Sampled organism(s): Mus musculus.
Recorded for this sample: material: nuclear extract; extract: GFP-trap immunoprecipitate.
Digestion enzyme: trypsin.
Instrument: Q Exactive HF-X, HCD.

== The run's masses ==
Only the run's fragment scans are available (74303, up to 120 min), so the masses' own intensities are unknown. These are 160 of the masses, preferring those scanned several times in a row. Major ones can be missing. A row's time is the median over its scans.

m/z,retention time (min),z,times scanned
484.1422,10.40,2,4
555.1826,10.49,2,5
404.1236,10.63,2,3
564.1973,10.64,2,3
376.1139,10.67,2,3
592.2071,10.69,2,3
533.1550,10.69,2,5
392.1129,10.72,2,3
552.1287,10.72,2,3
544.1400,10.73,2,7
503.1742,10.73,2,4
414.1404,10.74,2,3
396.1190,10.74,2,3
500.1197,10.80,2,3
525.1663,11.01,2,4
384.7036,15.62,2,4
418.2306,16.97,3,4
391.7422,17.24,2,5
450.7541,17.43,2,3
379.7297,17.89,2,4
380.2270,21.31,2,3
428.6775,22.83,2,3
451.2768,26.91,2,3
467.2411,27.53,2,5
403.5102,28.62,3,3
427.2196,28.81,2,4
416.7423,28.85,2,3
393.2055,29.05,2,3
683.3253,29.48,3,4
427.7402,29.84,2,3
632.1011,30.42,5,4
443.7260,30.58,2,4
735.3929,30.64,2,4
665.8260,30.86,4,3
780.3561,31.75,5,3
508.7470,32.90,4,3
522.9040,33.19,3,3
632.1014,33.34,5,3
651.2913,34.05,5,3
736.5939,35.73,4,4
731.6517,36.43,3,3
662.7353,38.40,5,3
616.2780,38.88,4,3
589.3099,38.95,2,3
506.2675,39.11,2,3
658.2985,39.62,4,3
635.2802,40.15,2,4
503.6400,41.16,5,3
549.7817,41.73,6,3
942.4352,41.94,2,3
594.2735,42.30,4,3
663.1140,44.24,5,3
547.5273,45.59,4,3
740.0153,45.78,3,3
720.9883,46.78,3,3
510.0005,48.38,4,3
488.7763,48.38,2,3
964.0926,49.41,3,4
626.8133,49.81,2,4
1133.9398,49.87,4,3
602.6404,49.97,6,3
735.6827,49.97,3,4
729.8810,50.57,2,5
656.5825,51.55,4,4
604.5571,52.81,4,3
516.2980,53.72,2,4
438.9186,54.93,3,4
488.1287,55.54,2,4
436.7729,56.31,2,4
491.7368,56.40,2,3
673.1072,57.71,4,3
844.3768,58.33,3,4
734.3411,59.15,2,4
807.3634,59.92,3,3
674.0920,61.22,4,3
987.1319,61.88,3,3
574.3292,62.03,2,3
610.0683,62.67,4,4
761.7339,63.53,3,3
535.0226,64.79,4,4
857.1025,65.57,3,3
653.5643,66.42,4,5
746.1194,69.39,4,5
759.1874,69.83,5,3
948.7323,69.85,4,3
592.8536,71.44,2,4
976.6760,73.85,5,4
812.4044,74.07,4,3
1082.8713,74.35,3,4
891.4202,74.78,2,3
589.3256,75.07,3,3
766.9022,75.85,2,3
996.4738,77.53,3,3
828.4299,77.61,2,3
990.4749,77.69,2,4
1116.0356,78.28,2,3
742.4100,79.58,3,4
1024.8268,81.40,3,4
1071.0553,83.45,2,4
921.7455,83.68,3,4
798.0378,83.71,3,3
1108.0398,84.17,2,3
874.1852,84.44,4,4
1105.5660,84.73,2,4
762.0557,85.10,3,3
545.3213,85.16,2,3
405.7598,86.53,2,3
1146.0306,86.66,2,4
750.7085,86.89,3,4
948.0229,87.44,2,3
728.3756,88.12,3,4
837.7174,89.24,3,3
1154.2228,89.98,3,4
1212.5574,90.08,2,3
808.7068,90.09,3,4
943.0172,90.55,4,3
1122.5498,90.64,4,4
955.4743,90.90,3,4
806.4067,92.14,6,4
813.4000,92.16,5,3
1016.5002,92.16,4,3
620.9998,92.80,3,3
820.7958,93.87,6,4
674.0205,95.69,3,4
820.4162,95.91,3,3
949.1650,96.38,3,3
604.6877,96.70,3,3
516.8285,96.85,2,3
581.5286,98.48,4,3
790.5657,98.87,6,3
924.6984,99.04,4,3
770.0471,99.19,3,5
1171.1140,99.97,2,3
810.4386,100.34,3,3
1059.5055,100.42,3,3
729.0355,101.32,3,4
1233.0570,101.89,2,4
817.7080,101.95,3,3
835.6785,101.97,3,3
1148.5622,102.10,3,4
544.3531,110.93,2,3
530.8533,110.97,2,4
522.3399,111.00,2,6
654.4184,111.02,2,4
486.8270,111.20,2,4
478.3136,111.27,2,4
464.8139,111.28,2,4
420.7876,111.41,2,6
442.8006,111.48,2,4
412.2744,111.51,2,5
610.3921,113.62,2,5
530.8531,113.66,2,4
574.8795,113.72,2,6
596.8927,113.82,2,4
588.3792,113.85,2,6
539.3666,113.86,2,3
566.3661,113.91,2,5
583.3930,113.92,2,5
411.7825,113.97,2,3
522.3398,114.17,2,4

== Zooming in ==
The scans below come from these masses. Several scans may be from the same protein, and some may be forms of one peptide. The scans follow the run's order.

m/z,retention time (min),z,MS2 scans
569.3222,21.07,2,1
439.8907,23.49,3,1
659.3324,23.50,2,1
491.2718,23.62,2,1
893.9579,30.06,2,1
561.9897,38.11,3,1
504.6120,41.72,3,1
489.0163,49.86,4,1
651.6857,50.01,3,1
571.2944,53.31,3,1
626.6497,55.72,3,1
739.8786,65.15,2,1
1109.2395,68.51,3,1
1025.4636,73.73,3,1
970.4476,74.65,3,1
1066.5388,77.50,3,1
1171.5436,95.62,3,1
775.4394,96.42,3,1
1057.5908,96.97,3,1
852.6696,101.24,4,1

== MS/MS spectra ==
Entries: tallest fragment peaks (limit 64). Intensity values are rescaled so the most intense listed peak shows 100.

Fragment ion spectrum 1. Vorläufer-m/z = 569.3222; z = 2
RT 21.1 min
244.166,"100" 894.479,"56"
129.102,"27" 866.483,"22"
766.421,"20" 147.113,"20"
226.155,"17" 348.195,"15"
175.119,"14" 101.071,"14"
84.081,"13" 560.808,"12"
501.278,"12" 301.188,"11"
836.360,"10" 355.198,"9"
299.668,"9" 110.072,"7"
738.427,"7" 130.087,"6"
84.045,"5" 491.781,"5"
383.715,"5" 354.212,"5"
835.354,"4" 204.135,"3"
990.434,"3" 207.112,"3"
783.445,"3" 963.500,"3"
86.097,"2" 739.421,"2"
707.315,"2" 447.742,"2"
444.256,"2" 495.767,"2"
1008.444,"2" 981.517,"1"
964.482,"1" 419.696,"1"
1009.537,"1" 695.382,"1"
Call: RLSSGPPAQPK (confidence 0.99)
Fragment matches: imm. Q-17 84.05, imm. K-17 84.08, imm. L/I 86.10, imm. Q 101.07, y1-18 129.10, y1-17 130.09, y1 147.11, y2-18 226.16, y2 244.17, b6(2+) 299.67, b7(2+) 348.20, y3-18 354.21, y3-17 355.20, b8(2+) 383.72, b4 444.26, b9(2+) 447.74, b5 501.28, precursor-17(2+) 560.81, b7 695.38, a8 738.43, b8 766.42, a9 866.48, b9 894.48

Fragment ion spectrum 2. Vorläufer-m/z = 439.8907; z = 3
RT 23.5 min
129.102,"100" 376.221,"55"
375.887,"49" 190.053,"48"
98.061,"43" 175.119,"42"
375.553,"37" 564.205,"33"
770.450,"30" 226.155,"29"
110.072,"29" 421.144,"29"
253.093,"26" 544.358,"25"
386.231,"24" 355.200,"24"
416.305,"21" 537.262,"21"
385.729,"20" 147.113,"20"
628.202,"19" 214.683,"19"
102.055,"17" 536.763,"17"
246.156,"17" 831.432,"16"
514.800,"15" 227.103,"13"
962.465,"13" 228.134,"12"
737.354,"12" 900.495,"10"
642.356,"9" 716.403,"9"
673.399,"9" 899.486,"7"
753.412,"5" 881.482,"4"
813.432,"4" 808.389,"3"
Call: LNQMDQDKVAR (confidence 0.99)
Fragment matches: y1 175.12, b2 228.13, y2 246.16, b9(2+) 536.76, y9-17(2+) 537.26, y6 716.40, y7-18 813.43, y7 831.43, y8 962.47

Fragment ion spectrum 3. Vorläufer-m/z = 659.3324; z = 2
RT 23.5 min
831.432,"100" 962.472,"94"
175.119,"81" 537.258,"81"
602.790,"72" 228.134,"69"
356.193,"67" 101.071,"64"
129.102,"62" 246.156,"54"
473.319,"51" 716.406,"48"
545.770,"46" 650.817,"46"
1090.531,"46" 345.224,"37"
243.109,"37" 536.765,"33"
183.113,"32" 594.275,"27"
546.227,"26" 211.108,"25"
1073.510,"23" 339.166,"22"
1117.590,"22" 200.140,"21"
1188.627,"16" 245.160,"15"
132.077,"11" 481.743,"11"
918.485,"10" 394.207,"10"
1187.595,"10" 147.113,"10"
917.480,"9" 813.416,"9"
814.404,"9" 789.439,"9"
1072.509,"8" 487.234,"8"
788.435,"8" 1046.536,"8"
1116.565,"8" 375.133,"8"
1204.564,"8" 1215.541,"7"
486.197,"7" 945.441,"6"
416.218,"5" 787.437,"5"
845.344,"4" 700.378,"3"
Same neutral mass as scan 2, at another charge and at about the same time. Recurring here: that scan's b2, y1, y2, y6, y7 and y8.
Call: LNQMDQDKVAR (confidence 0.99)
Fragment matches: imm. Q 101.07, y1 175.12, a2 200.14, b2-17 211.11, b2 228.13, internal NQ 243.11, y2 246.16, b3-17 339.17, y3 345.22, b3 356.19, internal QMD 375.13, y7(2+) 416.22, y4 473.32, y8(2+) 481.74, b4 487.23, y9-17(2+) 537.26, y9(2+) 545.77, y10-17(2+) 594.28, y10(2+) 602.79, precursor-17(2+) 650.82, y6 716.41, y7-18 813.42, y7-17 814.40, y7 831.43, b7 845.34, y8-17 945.44, y8 962.47, b9 1072.51, y9-17 1073.51, y9 1090.53, y10 1204.56

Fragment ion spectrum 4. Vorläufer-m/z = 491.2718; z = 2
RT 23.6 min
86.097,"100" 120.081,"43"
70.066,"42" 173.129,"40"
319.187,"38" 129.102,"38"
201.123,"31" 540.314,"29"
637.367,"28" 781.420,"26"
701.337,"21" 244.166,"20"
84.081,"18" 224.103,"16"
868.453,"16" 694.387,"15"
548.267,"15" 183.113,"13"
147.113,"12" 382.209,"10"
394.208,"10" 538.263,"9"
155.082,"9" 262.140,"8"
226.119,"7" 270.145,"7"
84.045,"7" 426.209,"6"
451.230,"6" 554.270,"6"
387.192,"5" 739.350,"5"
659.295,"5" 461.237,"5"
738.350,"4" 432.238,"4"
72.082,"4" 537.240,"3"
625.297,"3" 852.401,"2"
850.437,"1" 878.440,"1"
Call: LSSGPPAQPK (confidence 0.99)
Fragment matches: imm. P 70.07, imm. Q-17 84.05, imm. K-17 84.08, imm. L/I 86.10, y1-18 129.10, y1 147.11, internal GP 155.08, a2 173.13, b2-18 183.11, b2 201.12, internal QP 226.12, y2 244.17, b3-18 270.15, y6(2+) 319.19, y8-18(2+) 382.21, internal PPAQ 394.21, y5 540.31, y6 637.37, y7 694.39, y8 781.42, y9-18 850.44, y9 868.45

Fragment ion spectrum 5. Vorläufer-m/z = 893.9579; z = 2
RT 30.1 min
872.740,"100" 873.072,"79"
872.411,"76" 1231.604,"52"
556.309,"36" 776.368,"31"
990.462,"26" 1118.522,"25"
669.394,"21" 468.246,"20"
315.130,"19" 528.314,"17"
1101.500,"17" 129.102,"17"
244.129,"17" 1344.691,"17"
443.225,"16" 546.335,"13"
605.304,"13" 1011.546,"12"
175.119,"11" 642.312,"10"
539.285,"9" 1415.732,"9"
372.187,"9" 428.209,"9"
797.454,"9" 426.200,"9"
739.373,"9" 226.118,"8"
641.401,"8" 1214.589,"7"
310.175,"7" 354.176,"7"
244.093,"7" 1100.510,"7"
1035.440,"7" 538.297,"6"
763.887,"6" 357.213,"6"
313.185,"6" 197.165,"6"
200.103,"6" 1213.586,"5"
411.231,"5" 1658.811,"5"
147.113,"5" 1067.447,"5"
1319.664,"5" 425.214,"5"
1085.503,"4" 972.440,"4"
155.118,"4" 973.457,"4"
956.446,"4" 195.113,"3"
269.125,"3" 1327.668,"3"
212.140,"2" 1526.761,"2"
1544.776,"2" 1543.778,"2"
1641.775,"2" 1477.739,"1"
Call: KDQAILQVDGNHGTYK (confidence 0.99)
Fragment matches: y1-18 129.10, y1 147.11, internal QA 200.10, b2-18 226.12, internal DQ 244.09, b2 244.13, y2 310.18, internal QAI 313.19, internal DQA 315.13, b3-18 354.18, b3 372.19, b4-18 425.21, b4-17 426.20, b4 443.23, y4 468.25, a5 528.31, b5-18 538.30, b5-17 539.29, b5 556.31, y5 605.30, a6 641.40, b6 669.39, b14(2+) 739.37, y14-17(2+) 763.89, y7 776.37, b7 797.45, y9 990.46, b9 1011.55, y10-18 1100.51, y10-17 1101.50, y10 1118.52, y11-18 1213.59, y11-17 1214.59, y11 1231.60, b12 1319.66, y12-17 1327.67, y12 1344.69, y13 1415.73, b14 1477.74, y14-17 1526.76, y14 1543.78, y14+i 1544.78, y15-17 1641.78, y15 1658.81

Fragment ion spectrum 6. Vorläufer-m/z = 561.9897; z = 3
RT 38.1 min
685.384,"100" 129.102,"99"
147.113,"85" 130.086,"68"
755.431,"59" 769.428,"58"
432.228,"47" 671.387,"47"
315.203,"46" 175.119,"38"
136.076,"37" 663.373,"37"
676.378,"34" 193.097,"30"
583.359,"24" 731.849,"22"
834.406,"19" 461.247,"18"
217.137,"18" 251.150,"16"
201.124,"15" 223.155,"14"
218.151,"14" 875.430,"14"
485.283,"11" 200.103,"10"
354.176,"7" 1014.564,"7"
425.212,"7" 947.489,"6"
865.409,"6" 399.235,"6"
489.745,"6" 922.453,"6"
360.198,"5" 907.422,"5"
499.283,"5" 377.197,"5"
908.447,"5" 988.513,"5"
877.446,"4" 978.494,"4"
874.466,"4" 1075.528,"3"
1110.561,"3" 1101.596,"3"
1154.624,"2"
Call: REILASPTRFPTPAK (confidence 0.90)
Fragment matches: y1-18 129.10, y1-17 130.09, y1 147.11, y2-17 201.12, y2 218.15, y3 315.20, b3 399.24, b5 583.36, b12-18(2+) 676.38, b12(2+) 685.38, y14-18(2+) 755.43, b14(2+) 769.43, y9 1014.56, y10 1101.60, b10-17 1154.62

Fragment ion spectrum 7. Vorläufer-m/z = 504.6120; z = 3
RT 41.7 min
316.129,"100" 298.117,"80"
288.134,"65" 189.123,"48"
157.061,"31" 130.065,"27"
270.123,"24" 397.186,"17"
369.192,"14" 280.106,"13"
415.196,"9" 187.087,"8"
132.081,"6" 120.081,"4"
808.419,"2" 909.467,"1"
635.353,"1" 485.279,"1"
Call: EIPASPTRFPTPAK (confidence 0.60)
Fragment matches: imm. F 120.08, y12(2+) 635.35

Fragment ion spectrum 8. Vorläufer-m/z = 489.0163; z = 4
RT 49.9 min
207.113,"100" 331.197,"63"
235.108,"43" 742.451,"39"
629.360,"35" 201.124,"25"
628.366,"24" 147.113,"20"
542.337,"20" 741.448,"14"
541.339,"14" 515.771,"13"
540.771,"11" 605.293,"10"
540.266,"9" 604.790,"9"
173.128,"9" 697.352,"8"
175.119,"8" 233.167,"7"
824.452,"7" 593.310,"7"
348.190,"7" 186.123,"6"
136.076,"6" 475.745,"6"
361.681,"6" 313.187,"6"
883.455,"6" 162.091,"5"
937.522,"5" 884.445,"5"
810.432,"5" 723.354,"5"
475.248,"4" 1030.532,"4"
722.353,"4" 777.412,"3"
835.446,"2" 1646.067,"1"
Call: DLKPENLLFDENHKLK (confidence 0.90)
Fragment matches: y1 147.11, a2 201.12, y8(2+) 515.77, b10(2+) 593.31, b6 697.35, b7 810.43, y7 883.46, y8 1030.53

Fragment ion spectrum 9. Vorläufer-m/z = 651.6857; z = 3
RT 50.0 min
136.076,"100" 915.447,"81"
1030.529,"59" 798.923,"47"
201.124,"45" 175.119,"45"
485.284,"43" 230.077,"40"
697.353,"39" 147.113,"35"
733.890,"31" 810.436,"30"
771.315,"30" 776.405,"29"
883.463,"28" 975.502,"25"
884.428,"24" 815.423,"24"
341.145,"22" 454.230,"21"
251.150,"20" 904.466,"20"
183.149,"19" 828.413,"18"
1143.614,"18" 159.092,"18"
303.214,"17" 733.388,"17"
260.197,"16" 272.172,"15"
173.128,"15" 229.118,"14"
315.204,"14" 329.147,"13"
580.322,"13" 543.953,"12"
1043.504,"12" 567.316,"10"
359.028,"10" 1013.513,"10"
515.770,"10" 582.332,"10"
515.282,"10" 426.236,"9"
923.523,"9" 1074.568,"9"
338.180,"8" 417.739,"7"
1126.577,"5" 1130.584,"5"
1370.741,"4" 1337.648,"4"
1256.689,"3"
Same neutral mass as scan 8, at another charge and at about the same time. Shared peaks include scan 8's b6, b7, y1, y7, y8 and y8(2+).
Call: DLKPENLLFDENHKLK (confidence 0.99)
Fragment matches: y1 147.11, a2 201.12, b2 229.12, y2 260.20, internal PEN 341.15, internal PENL 454.23, y8(2+) 515.77, internal PENLL 567.32, b6 697.35, y13(2+) 798.92, b7 810.44, y7 883.46, b8 923.52, y8-17 1013.51, y8 1030.53, y9 1143.61, y10 1256.69, y11 1370.74

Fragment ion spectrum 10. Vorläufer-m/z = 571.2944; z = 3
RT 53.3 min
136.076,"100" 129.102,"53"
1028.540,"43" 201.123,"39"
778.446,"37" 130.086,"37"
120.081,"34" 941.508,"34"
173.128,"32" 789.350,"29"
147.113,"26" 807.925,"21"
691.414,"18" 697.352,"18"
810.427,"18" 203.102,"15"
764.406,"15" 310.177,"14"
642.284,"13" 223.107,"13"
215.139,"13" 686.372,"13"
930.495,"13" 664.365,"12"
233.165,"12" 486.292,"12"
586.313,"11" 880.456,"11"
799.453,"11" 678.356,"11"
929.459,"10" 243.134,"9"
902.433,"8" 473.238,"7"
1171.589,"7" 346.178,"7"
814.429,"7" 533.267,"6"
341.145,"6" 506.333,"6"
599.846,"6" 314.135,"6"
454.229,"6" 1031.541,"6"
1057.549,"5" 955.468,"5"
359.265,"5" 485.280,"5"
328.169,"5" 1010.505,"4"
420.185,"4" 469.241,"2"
Compared with scan 9, the neutral mass is about 241.17 Da lighter. The peaks in common include scan 9's b6, b7 and y1. Moved by the same mass: that scan's y7 to 642.28 (y5 here), y8 to 789.35 (y6 here), y9 to 902.43 (y7 here).
Call: DLKPENLLFDENHK (confidence 0.85)
Fragment matches: imm. F 120.08, y1-18 129.10, y1-17 130.09, y1 147.11, a2 201.12, internal PEN 341.15, internal PENL 454.23, internal KPEN 469.24, y5 642.28, b6 697.35, y6 789.35, b7 810.43, y7 902.43

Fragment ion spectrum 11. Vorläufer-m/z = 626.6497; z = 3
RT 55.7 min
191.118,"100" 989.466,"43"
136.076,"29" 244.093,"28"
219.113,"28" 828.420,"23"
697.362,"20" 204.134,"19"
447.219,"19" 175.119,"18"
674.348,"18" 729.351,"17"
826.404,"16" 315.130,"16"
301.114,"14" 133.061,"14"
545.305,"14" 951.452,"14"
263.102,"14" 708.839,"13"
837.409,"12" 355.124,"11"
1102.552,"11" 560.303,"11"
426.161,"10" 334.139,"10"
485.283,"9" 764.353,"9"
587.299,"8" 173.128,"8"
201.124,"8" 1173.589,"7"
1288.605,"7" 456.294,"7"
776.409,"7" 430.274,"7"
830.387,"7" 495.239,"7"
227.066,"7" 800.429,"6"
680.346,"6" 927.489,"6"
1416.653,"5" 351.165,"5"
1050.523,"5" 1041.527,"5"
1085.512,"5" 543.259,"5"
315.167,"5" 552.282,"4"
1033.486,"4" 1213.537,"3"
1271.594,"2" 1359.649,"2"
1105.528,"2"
Call: ENRESLVVNYEDLAAR (confidence 0.98)
Fragment matches: imm. Y 136.08, y1 175.12, b2-17 227.07, b2 244.09, y4 430.27, y5 545.31, y6 674.35, b6 729.35, a7 800.43, b7 828.42, y7 837.41, b8 927.49, y8 951.45, y9-17 1033.49, b9 1041.53, y9 1050.52

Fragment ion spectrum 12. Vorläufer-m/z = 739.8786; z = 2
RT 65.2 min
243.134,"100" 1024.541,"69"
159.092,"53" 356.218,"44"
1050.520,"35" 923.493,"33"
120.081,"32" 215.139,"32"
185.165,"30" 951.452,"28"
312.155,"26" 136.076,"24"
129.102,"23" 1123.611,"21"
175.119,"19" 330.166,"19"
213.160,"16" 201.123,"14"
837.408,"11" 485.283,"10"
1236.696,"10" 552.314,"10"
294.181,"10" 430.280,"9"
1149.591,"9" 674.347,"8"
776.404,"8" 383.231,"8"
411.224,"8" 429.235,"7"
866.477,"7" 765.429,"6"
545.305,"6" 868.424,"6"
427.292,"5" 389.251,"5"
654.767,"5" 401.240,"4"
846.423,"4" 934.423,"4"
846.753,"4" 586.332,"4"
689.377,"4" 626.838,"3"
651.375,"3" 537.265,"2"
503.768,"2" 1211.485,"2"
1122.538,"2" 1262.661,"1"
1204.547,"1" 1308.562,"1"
Against scan 11, the neutral mass is about 399.18 Da lighter. The peaks in common include that scan's y1, y4, y5, y6, y7, y8 and y9. Moved by the same mass: scan 11's b6 to 330.17 (b3 here), b7 to 429.24 (b4 here).
Call: ESLVVNYEDLAAR (confidence 0.98)
Fragment matches: imm. Y 136.08, y1 175.12, b3-18 312.16, b3 330.17, a4 401.24, b4-18 411.22, b4 429.24, y4 430.28, y5 545.31, y6 674.35, y7 837.41, y8-17 934.42, y8 951.45, y9 1050.52, y10 1149.59
Looks chimeric with: LELVTGTNVYITR (2+), giving b2 243.13, b3 356.22, y3 389.25, y4 552.31, y6 765.43, y7 866.48, y8 923.49, y9 1024.54, y10 1123.61, y11 1236.70

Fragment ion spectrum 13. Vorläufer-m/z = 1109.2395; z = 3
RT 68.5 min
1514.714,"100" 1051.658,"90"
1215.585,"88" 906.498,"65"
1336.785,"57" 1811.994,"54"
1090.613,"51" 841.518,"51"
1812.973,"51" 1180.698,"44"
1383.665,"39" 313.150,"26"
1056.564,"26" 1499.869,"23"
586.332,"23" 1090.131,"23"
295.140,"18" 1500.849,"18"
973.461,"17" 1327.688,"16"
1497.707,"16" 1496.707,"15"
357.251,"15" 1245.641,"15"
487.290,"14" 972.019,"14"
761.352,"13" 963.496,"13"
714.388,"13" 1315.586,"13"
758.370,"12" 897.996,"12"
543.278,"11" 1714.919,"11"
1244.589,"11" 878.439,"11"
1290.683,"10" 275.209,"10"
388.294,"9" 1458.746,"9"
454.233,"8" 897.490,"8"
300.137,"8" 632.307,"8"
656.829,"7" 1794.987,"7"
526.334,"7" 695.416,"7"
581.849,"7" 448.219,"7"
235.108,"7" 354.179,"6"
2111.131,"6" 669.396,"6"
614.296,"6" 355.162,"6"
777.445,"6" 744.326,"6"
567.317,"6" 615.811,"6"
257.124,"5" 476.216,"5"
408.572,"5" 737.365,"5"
Call: KDEGLTNGGTLEPAMPNTYGVEPLPQEVLKK (confidence 0.99)
Fragment matches: y2 275.21, internal PNT-18 295.14, internal PAM 300.14, internal PNT 313.15, b3-18 355.16, y3 388.29, internal PQEV 454.23, internal PNTY 476.22, y9(2+) 526.33, b5 543.28, internal PQEVL 567.32, y10-18(2+) 581.85, internal PNTYGV 632.31, b13(2+) 656.83, b7 758.37, y7 841.52, y16-18(2+) 897.49, y16-17(2+) 898.00, y16(2+) 906.50, y17-17(2+) 963.50, y17(2+) 972.02, b10 973.46, y9 1051.66, y10 1180.70, b12 1215.59, y12 1336.79, b14 1383.67, b15-18 1496.71, b15-17 1497.71, y13 1499.87, b15 1514.71, y15 1714.92, y16-17 1794.99, y16 1811.99, y19 2111.13

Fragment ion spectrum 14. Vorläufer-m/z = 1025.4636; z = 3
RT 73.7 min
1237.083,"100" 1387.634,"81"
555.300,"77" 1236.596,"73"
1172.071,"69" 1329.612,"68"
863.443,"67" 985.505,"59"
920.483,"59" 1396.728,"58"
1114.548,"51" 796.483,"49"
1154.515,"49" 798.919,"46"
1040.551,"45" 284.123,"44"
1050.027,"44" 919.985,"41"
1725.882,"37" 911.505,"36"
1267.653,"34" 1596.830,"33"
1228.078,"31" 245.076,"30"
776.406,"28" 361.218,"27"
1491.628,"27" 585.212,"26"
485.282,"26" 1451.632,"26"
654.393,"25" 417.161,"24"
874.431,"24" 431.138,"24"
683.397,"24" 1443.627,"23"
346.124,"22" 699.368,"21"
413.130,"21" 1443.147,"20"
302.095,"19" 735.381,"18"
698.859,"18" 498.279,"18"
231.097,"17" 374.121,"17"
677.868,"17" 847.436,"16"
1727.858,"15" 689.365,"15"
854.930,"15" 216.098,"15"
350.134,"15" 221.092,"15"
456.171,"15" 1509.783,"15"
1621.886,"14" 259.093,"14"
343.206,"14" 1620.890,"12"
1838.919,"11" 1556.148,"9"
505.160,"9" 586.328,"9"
Call: ATEDGEEDEEMIESIENLEDLKGHSVR (confidence 0.99)
Fragment matches: internal TE 231.10, internal ED 245.08, internal EE 259.09, b3-18 284.12, y3-18 343.21, internal TED 346.12, y3 361.22, internal EED 374.12, b4 417.16, internal EDGE 431.14, b5-18 456.17, y4 498.28, internal DEEM 505.16, y5 555.30, b6-18 585.21, y6 683.40, y12(2+) 698.86, y7 796.48, y14(2+) 798.92, y15-17(2+) 854.93, y15(2+) 863.44, y8 911.51, y16(2+) 919.99, y16(2+)+i 920.48, y17(2+) 985.51, y9 1040.55, y18(2+) 1050.03, y19(2+) 1114.55, y20(2+) 1172.07, y21-17(2+) 1228.08, y21(2+) 1236.60, y23(2+) 1329.61, y12 1396.73, y25-17(2+) 1443.15, y25(2+) 1451.63, y13 1509.78, y14 1596.83, y15 1725.88

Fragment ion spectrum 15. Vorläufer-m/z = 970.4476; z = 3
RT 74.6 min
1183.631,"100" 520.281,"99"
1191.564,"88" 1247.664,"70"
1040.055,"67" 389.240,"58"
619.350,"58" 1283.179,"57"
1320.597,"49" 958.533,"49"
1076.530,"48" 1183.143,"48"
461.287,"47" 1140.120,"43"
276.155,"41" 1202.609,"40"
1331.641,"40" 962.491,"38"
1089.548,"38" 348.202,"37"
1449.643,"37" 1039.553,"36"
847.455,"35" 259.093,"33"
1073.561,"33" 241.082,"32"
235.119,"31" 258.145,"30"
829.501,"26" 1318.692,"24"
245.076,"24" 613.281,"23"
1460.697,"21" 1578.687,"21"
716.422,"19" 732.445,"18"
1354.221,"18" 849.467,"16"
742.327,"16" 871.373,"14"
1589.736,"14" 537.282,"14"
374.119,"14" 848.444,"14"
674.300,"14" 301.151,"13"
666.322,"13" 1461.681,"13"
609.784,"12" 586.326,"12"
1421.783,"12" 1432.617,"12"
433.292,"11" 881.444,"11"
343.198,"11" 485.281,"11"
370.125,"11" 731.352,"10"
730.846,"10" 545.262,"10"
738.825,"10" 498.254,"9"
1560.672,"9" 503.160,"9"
Call: IPHIPGTLEDEEEEEDNDDIVMLEK (confidence 0.99)
Fragment matches: internal PH 235.12, internal EE-18 241.08, internal ED 245.08, y2-18 258.15, internal EE 259.09, y2 276.16, b3 348.20, internal EDE 374.12, y3 389.24, a4 433.29, b4 461.29, internal PGTLE 498.25, internal EDEE 503.16, y4 520.28, b10(2+) 537.28, internal PGTLED 613.28, y5 619.35, b12(2+) 666.32, b7 716.42, b13(2+) 730.85, b13(2+)+i 731.35, y6 732.45, b8 829.50, y7 847.46, b9 958.53, y8 962.49, b10 1073.56, y9 1076.53, y10 1191.56, b11 1202.61, y11 1320.60, b12 1331.64, y12-17 1432.62, y12 1449.64, b13 1460.70, y13-18 1560.67, y13 1578.69, b14 1589.74

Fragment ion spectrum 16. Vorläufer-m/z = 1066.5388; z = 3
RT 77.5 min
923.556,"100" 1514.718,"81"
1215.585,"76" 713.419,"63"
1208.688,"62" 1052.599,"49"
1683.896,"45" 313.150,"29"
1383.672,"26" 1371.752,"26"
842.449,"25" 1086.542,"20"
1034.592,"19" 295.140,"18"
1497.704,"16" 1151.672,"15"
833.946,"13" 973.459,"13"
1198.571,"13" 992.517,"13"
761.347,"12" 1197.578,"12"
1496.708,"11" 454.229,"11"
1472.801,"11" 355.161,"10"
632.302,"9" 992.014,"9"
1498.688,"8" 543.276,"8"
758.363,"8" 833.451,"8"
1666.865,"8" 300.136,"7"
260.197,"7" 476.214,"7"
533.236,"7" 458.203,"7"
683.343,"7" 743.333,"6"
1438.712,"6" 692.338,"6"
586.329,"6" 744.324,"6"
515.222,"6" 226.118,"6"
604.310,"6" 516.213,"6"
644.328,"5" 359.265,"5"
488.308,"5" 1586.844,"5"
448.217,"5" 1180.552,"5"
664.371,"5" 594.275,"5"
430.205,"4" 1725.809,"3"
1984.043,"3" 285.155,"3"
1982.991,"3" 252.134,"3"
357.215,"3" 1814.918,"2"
Relative to scan 13, the neutral mass is about 128.10 Da lighter. Shared peaks include that scan's b5, b7, b10, b12, b14 and b15. Moved by the same mass: scan 13's y3 to 260.20 (y2 here), y7 to 713.42 (y6 here), y9 to 923.56 (y8 here), y10 to 1052.60 (y9 here), y12 to 1208.69 (y11 here).
Call: KDEGLTNGGTLEPAMPNTYGVEPLPQEVLK (confidence 0.99)
Fragment matches: b2-18 226.12, y2 260.20, internal PNT-18 295.14, internal PAM 300.14, internal PNT 313.15, b3-18 355.16, y6(2+) 357.22, y3 359.27, internal PQEV 454.23, internal PNTY 476.21, y4 488.31, internal PNTYG 533.24, b5 543.28, internal PNTYGV 632.30, b6 644.33, b14-18(2+) 683.34, b14(2+) 692.34, y6 713.42, b7 758.36, y15-18(2+) 833.45, y15-17(2+) 833.95, y15(2+) 842.45, y8 923.56, b10 973.46, y18(2+) 992.01, y18(2+)+i 992.52, y9-18 1034.59, y9 1052.60, b11 1086.54, y10 1151.67, b12-18 1197.58, b12-18+i 1198.57, y11 1208.69, b12 1215.59, y12 1371.75, b14 1383.67, y13 1472.80, b15-18 1496.71, b15-18+i 1497.70, b15 1514.72, y14 1586.84, y15-17 1666.87, y15 1683.90, b17 1725.81, y16 1814.92

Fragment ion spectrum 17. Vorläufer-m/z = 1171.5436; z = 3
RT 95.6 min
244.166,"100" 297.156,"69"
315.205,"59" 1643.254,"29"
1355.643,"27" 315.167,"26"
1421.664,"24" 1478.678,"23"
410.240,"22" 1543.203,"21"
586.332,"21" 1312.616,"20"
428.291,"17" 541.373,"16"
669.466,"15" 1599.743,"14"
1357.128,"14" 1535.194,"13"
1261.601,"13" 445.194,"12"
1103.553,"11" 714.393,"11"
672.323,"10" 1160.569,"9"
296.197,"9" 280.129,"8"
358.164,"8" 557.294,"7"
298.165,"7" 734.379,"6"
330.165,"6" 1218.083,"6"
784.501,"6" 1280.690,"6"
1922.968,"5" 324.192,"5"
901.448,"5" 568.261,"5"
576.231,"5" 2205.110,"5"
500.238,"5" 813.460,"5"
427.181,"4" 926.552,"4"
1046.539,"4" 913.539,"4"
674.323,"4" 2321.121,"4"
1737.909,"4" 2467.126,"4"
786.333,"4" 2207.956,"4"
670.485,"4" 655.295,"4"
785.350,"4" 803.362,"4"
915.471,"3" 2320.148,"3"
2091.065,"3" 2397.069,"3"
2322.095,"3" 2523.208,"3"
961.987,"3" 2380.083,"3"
Call: no confident match

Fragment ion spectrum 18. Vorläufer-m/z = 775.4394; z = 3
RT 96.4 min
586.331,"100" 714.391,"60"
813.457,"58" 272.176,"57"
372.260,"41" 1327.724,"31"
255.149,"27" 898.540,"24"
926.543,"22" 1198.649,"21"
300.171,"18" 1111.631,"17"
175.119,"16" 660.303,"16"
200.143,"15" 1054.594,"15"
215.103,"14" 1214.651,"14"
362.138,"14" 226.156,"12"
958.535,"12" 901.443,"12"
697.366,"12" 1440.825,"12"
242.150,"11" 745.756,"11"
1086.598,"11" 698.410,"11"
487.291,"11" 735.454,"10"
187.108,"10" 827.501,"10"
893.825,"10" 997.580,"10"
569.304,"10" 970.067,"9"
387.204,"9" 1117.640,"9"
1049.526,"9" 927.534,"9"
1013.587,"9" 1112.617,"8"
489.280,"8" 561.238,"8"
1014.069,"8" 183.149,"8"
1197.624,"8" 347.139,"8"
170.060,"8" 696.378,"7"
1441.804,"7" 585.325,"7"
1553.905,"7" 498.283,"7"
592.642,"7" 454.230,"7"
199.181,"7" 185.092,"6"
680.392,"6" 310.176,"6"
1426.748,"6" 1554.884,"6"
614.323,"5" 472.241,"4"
Call: WLSPSSILLLQQMLQVDPKK (confidence 0.99)
Fragment matches: a2 272.18, b2 300.17, y3 372.26, b3 387.20, y4 487.29, y7 827.50, y8 958.54, b9 997.58, y9 1086.60, y10-17 1197.62, y10 1214.65, y11 1327.72, y12 1440.83, y13 1553.91

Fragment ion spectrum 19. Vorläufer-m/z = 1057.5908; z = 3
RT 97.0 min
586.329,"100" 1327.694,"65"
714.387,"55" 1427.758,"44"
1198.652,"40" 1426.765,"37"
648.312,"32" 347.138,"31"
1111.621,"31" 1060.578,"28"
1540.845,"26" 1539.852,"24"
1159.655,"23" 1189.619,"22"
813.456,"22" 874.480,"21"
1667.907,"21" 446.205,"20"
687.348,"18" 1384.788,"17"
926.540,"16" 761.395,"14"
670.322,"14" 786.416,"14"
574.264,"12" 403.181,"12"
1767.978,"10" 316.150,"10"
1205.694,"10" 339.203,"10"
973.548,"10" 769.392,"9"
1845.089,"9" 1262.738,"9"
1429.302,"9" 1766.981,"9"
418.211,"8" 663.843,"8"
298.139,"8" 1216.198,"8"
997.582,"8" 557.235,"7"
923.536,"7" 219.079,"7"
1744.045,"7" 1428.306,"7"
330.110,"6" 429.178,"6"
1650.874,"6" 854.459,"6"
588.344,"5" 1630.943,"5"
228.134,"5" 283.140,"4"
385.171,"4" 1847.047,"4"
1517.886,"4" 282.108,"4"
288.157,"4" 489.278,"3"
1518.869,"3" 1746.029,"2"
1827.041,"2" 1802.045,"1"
Call: [Acetyl]-SSVSPIQIPSRLPLLLTHESVLLPGSTMR (confidence 0.99)
Fragment matches: a3 288.16, b3-18 298.14, b3 316.15, internal PIQ 339.20, b4-18 385.17, b4 403.18, y6 648.31, y12(2+) 663.84, y7 761.40, b8 854.46, y8 874.48, y9 973.55, y10 1060.58, y11 1189.62, b22(2+) 1205.69, y25(2+) 1384.79, y26(2+) 1428.31, b15 1630.94, b16 1744.05, y16 1766.98, y16+i 1767.98, b17 1845.09

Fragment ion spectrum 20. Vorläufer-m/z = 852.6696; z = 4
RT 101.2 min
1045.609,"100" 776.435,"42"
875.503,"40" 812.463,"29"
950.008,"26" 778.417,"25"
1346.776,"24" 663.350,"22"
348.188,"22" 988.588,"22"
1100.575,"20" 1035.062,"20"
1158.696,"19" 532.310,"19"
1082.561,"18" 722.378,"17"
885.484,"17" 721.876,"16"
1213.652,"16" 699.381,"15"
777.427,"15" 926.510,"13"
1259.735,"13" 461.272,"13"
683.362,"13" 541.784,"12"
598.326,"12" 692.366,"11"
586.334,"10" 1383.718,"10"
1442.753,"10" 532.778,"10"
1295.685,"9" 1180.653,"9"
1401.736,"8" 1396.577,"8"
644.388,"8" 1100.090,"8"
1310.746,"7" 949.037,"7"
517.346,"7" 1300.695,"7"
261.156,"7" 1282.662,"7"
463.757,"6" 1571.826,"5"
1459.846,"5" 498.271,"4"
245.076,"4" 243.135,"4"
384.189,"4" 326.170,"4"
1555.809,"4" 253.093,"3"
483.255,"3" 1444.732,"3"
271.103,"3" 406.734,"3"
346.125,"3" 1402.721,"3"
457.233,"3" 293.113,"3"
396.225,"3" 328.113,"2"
Call: LVDETASESDYEGIETLLFDCGLFKDTLRK (confidence 0.90)
Fragment matches: b4 457.23, y4 517.35, y12(2+) 721.88, y12(2+)+i 722.38, y13(2+) 778.42, y15(2+) 885.48, y16(2+) 950.01, y18(2+) 1035.06, y10 1180.65, y11 1295.69, b13 1396.58, y12 1442.75, y13 1555.81

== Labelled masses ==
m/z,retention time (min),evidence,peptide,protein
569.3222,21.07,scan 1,RLSSGPPAQPK,Phf11
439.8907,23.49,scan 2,LNQMDQDKVAR,Mcm2
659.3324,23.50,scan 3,LNQMDQDKVAR,Mcm2
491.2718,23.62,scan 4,LSSGPPAQPK,Phf11
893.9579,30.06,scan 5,KDQAILQVDGNHGTYK,Phf11
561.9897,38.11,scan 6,REILASPTRFPTPAK,a variant or close relative of Melk
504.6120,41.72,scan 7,EIPASPTRFPTPAK (uncertain),"Melk, if the peptide is right"
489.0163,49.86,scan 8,DLKPENLLFDENHKLK,Melk
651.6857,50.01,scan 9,DLKPENLLFDENHKLK,Melk
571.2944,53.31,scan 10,DLKPENLLFDENHK,Melk
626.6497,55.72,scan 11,ENRESLVVNYEDLAAR,Mcm2
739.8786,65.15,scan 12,ESLVVNYEDLAAR,Mcm2
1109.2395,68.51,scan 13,KDEGLTNGGTLEPAMPNTYGVEPLPQEVLKK,Mcm2
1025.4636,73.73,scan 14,ATEDGEEDEEMIESIENLEDLKGHSVR,Mcm2
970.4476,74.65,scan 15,IPHIPGTLEDEEEEEDNDDIVMLEK,Lonp2
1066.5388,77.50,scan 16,KDEGLTNGGTLEPAMPNTYGVEPLPQEVLK,Mcm2
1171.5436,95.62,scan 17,unknown,-
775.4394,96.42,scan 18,WLSPSSILLLQQMLQVDPKK,Melk
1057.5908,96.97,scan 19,[Acetyl]-SSVSPIQIPSRLPLLLTHESVLLPGSTMR,Lonp2
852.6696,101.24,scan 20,LVDETASESDYEGIETLLFDCGLFKDTLRK,Phf11

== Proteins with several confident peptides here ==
- Scans 1, 4, 5 and 20: 4 peptides of PHD finger protein 11 (Phf11, A6H5X4). These scans cover residues 121-136, 167-177 and 232-261 of its 337 residues.
- Scans 2, 3, 11, 12, 13, 14 and 16: 6 peptides of DNA replication licensing factor MCM2 (Mcm2, P97310). These scans cover residues 157-183, 225-240, 692-722 and 735-745 of its 904 residues.
- Scans 6, 8, 9, 10 and 18: 4 peptides of Maternal embryonic leucine zipper kinase (Melk, Q61846) or of its close relatives. Scan 7 may belong here too.
- Scans 15 and 19: 2 peptides of Lon protease homolog 2, peroxisomal (Lonp2, Q9DBN5). These scans cover residues 2-30 and 251-275 of its 852 residues.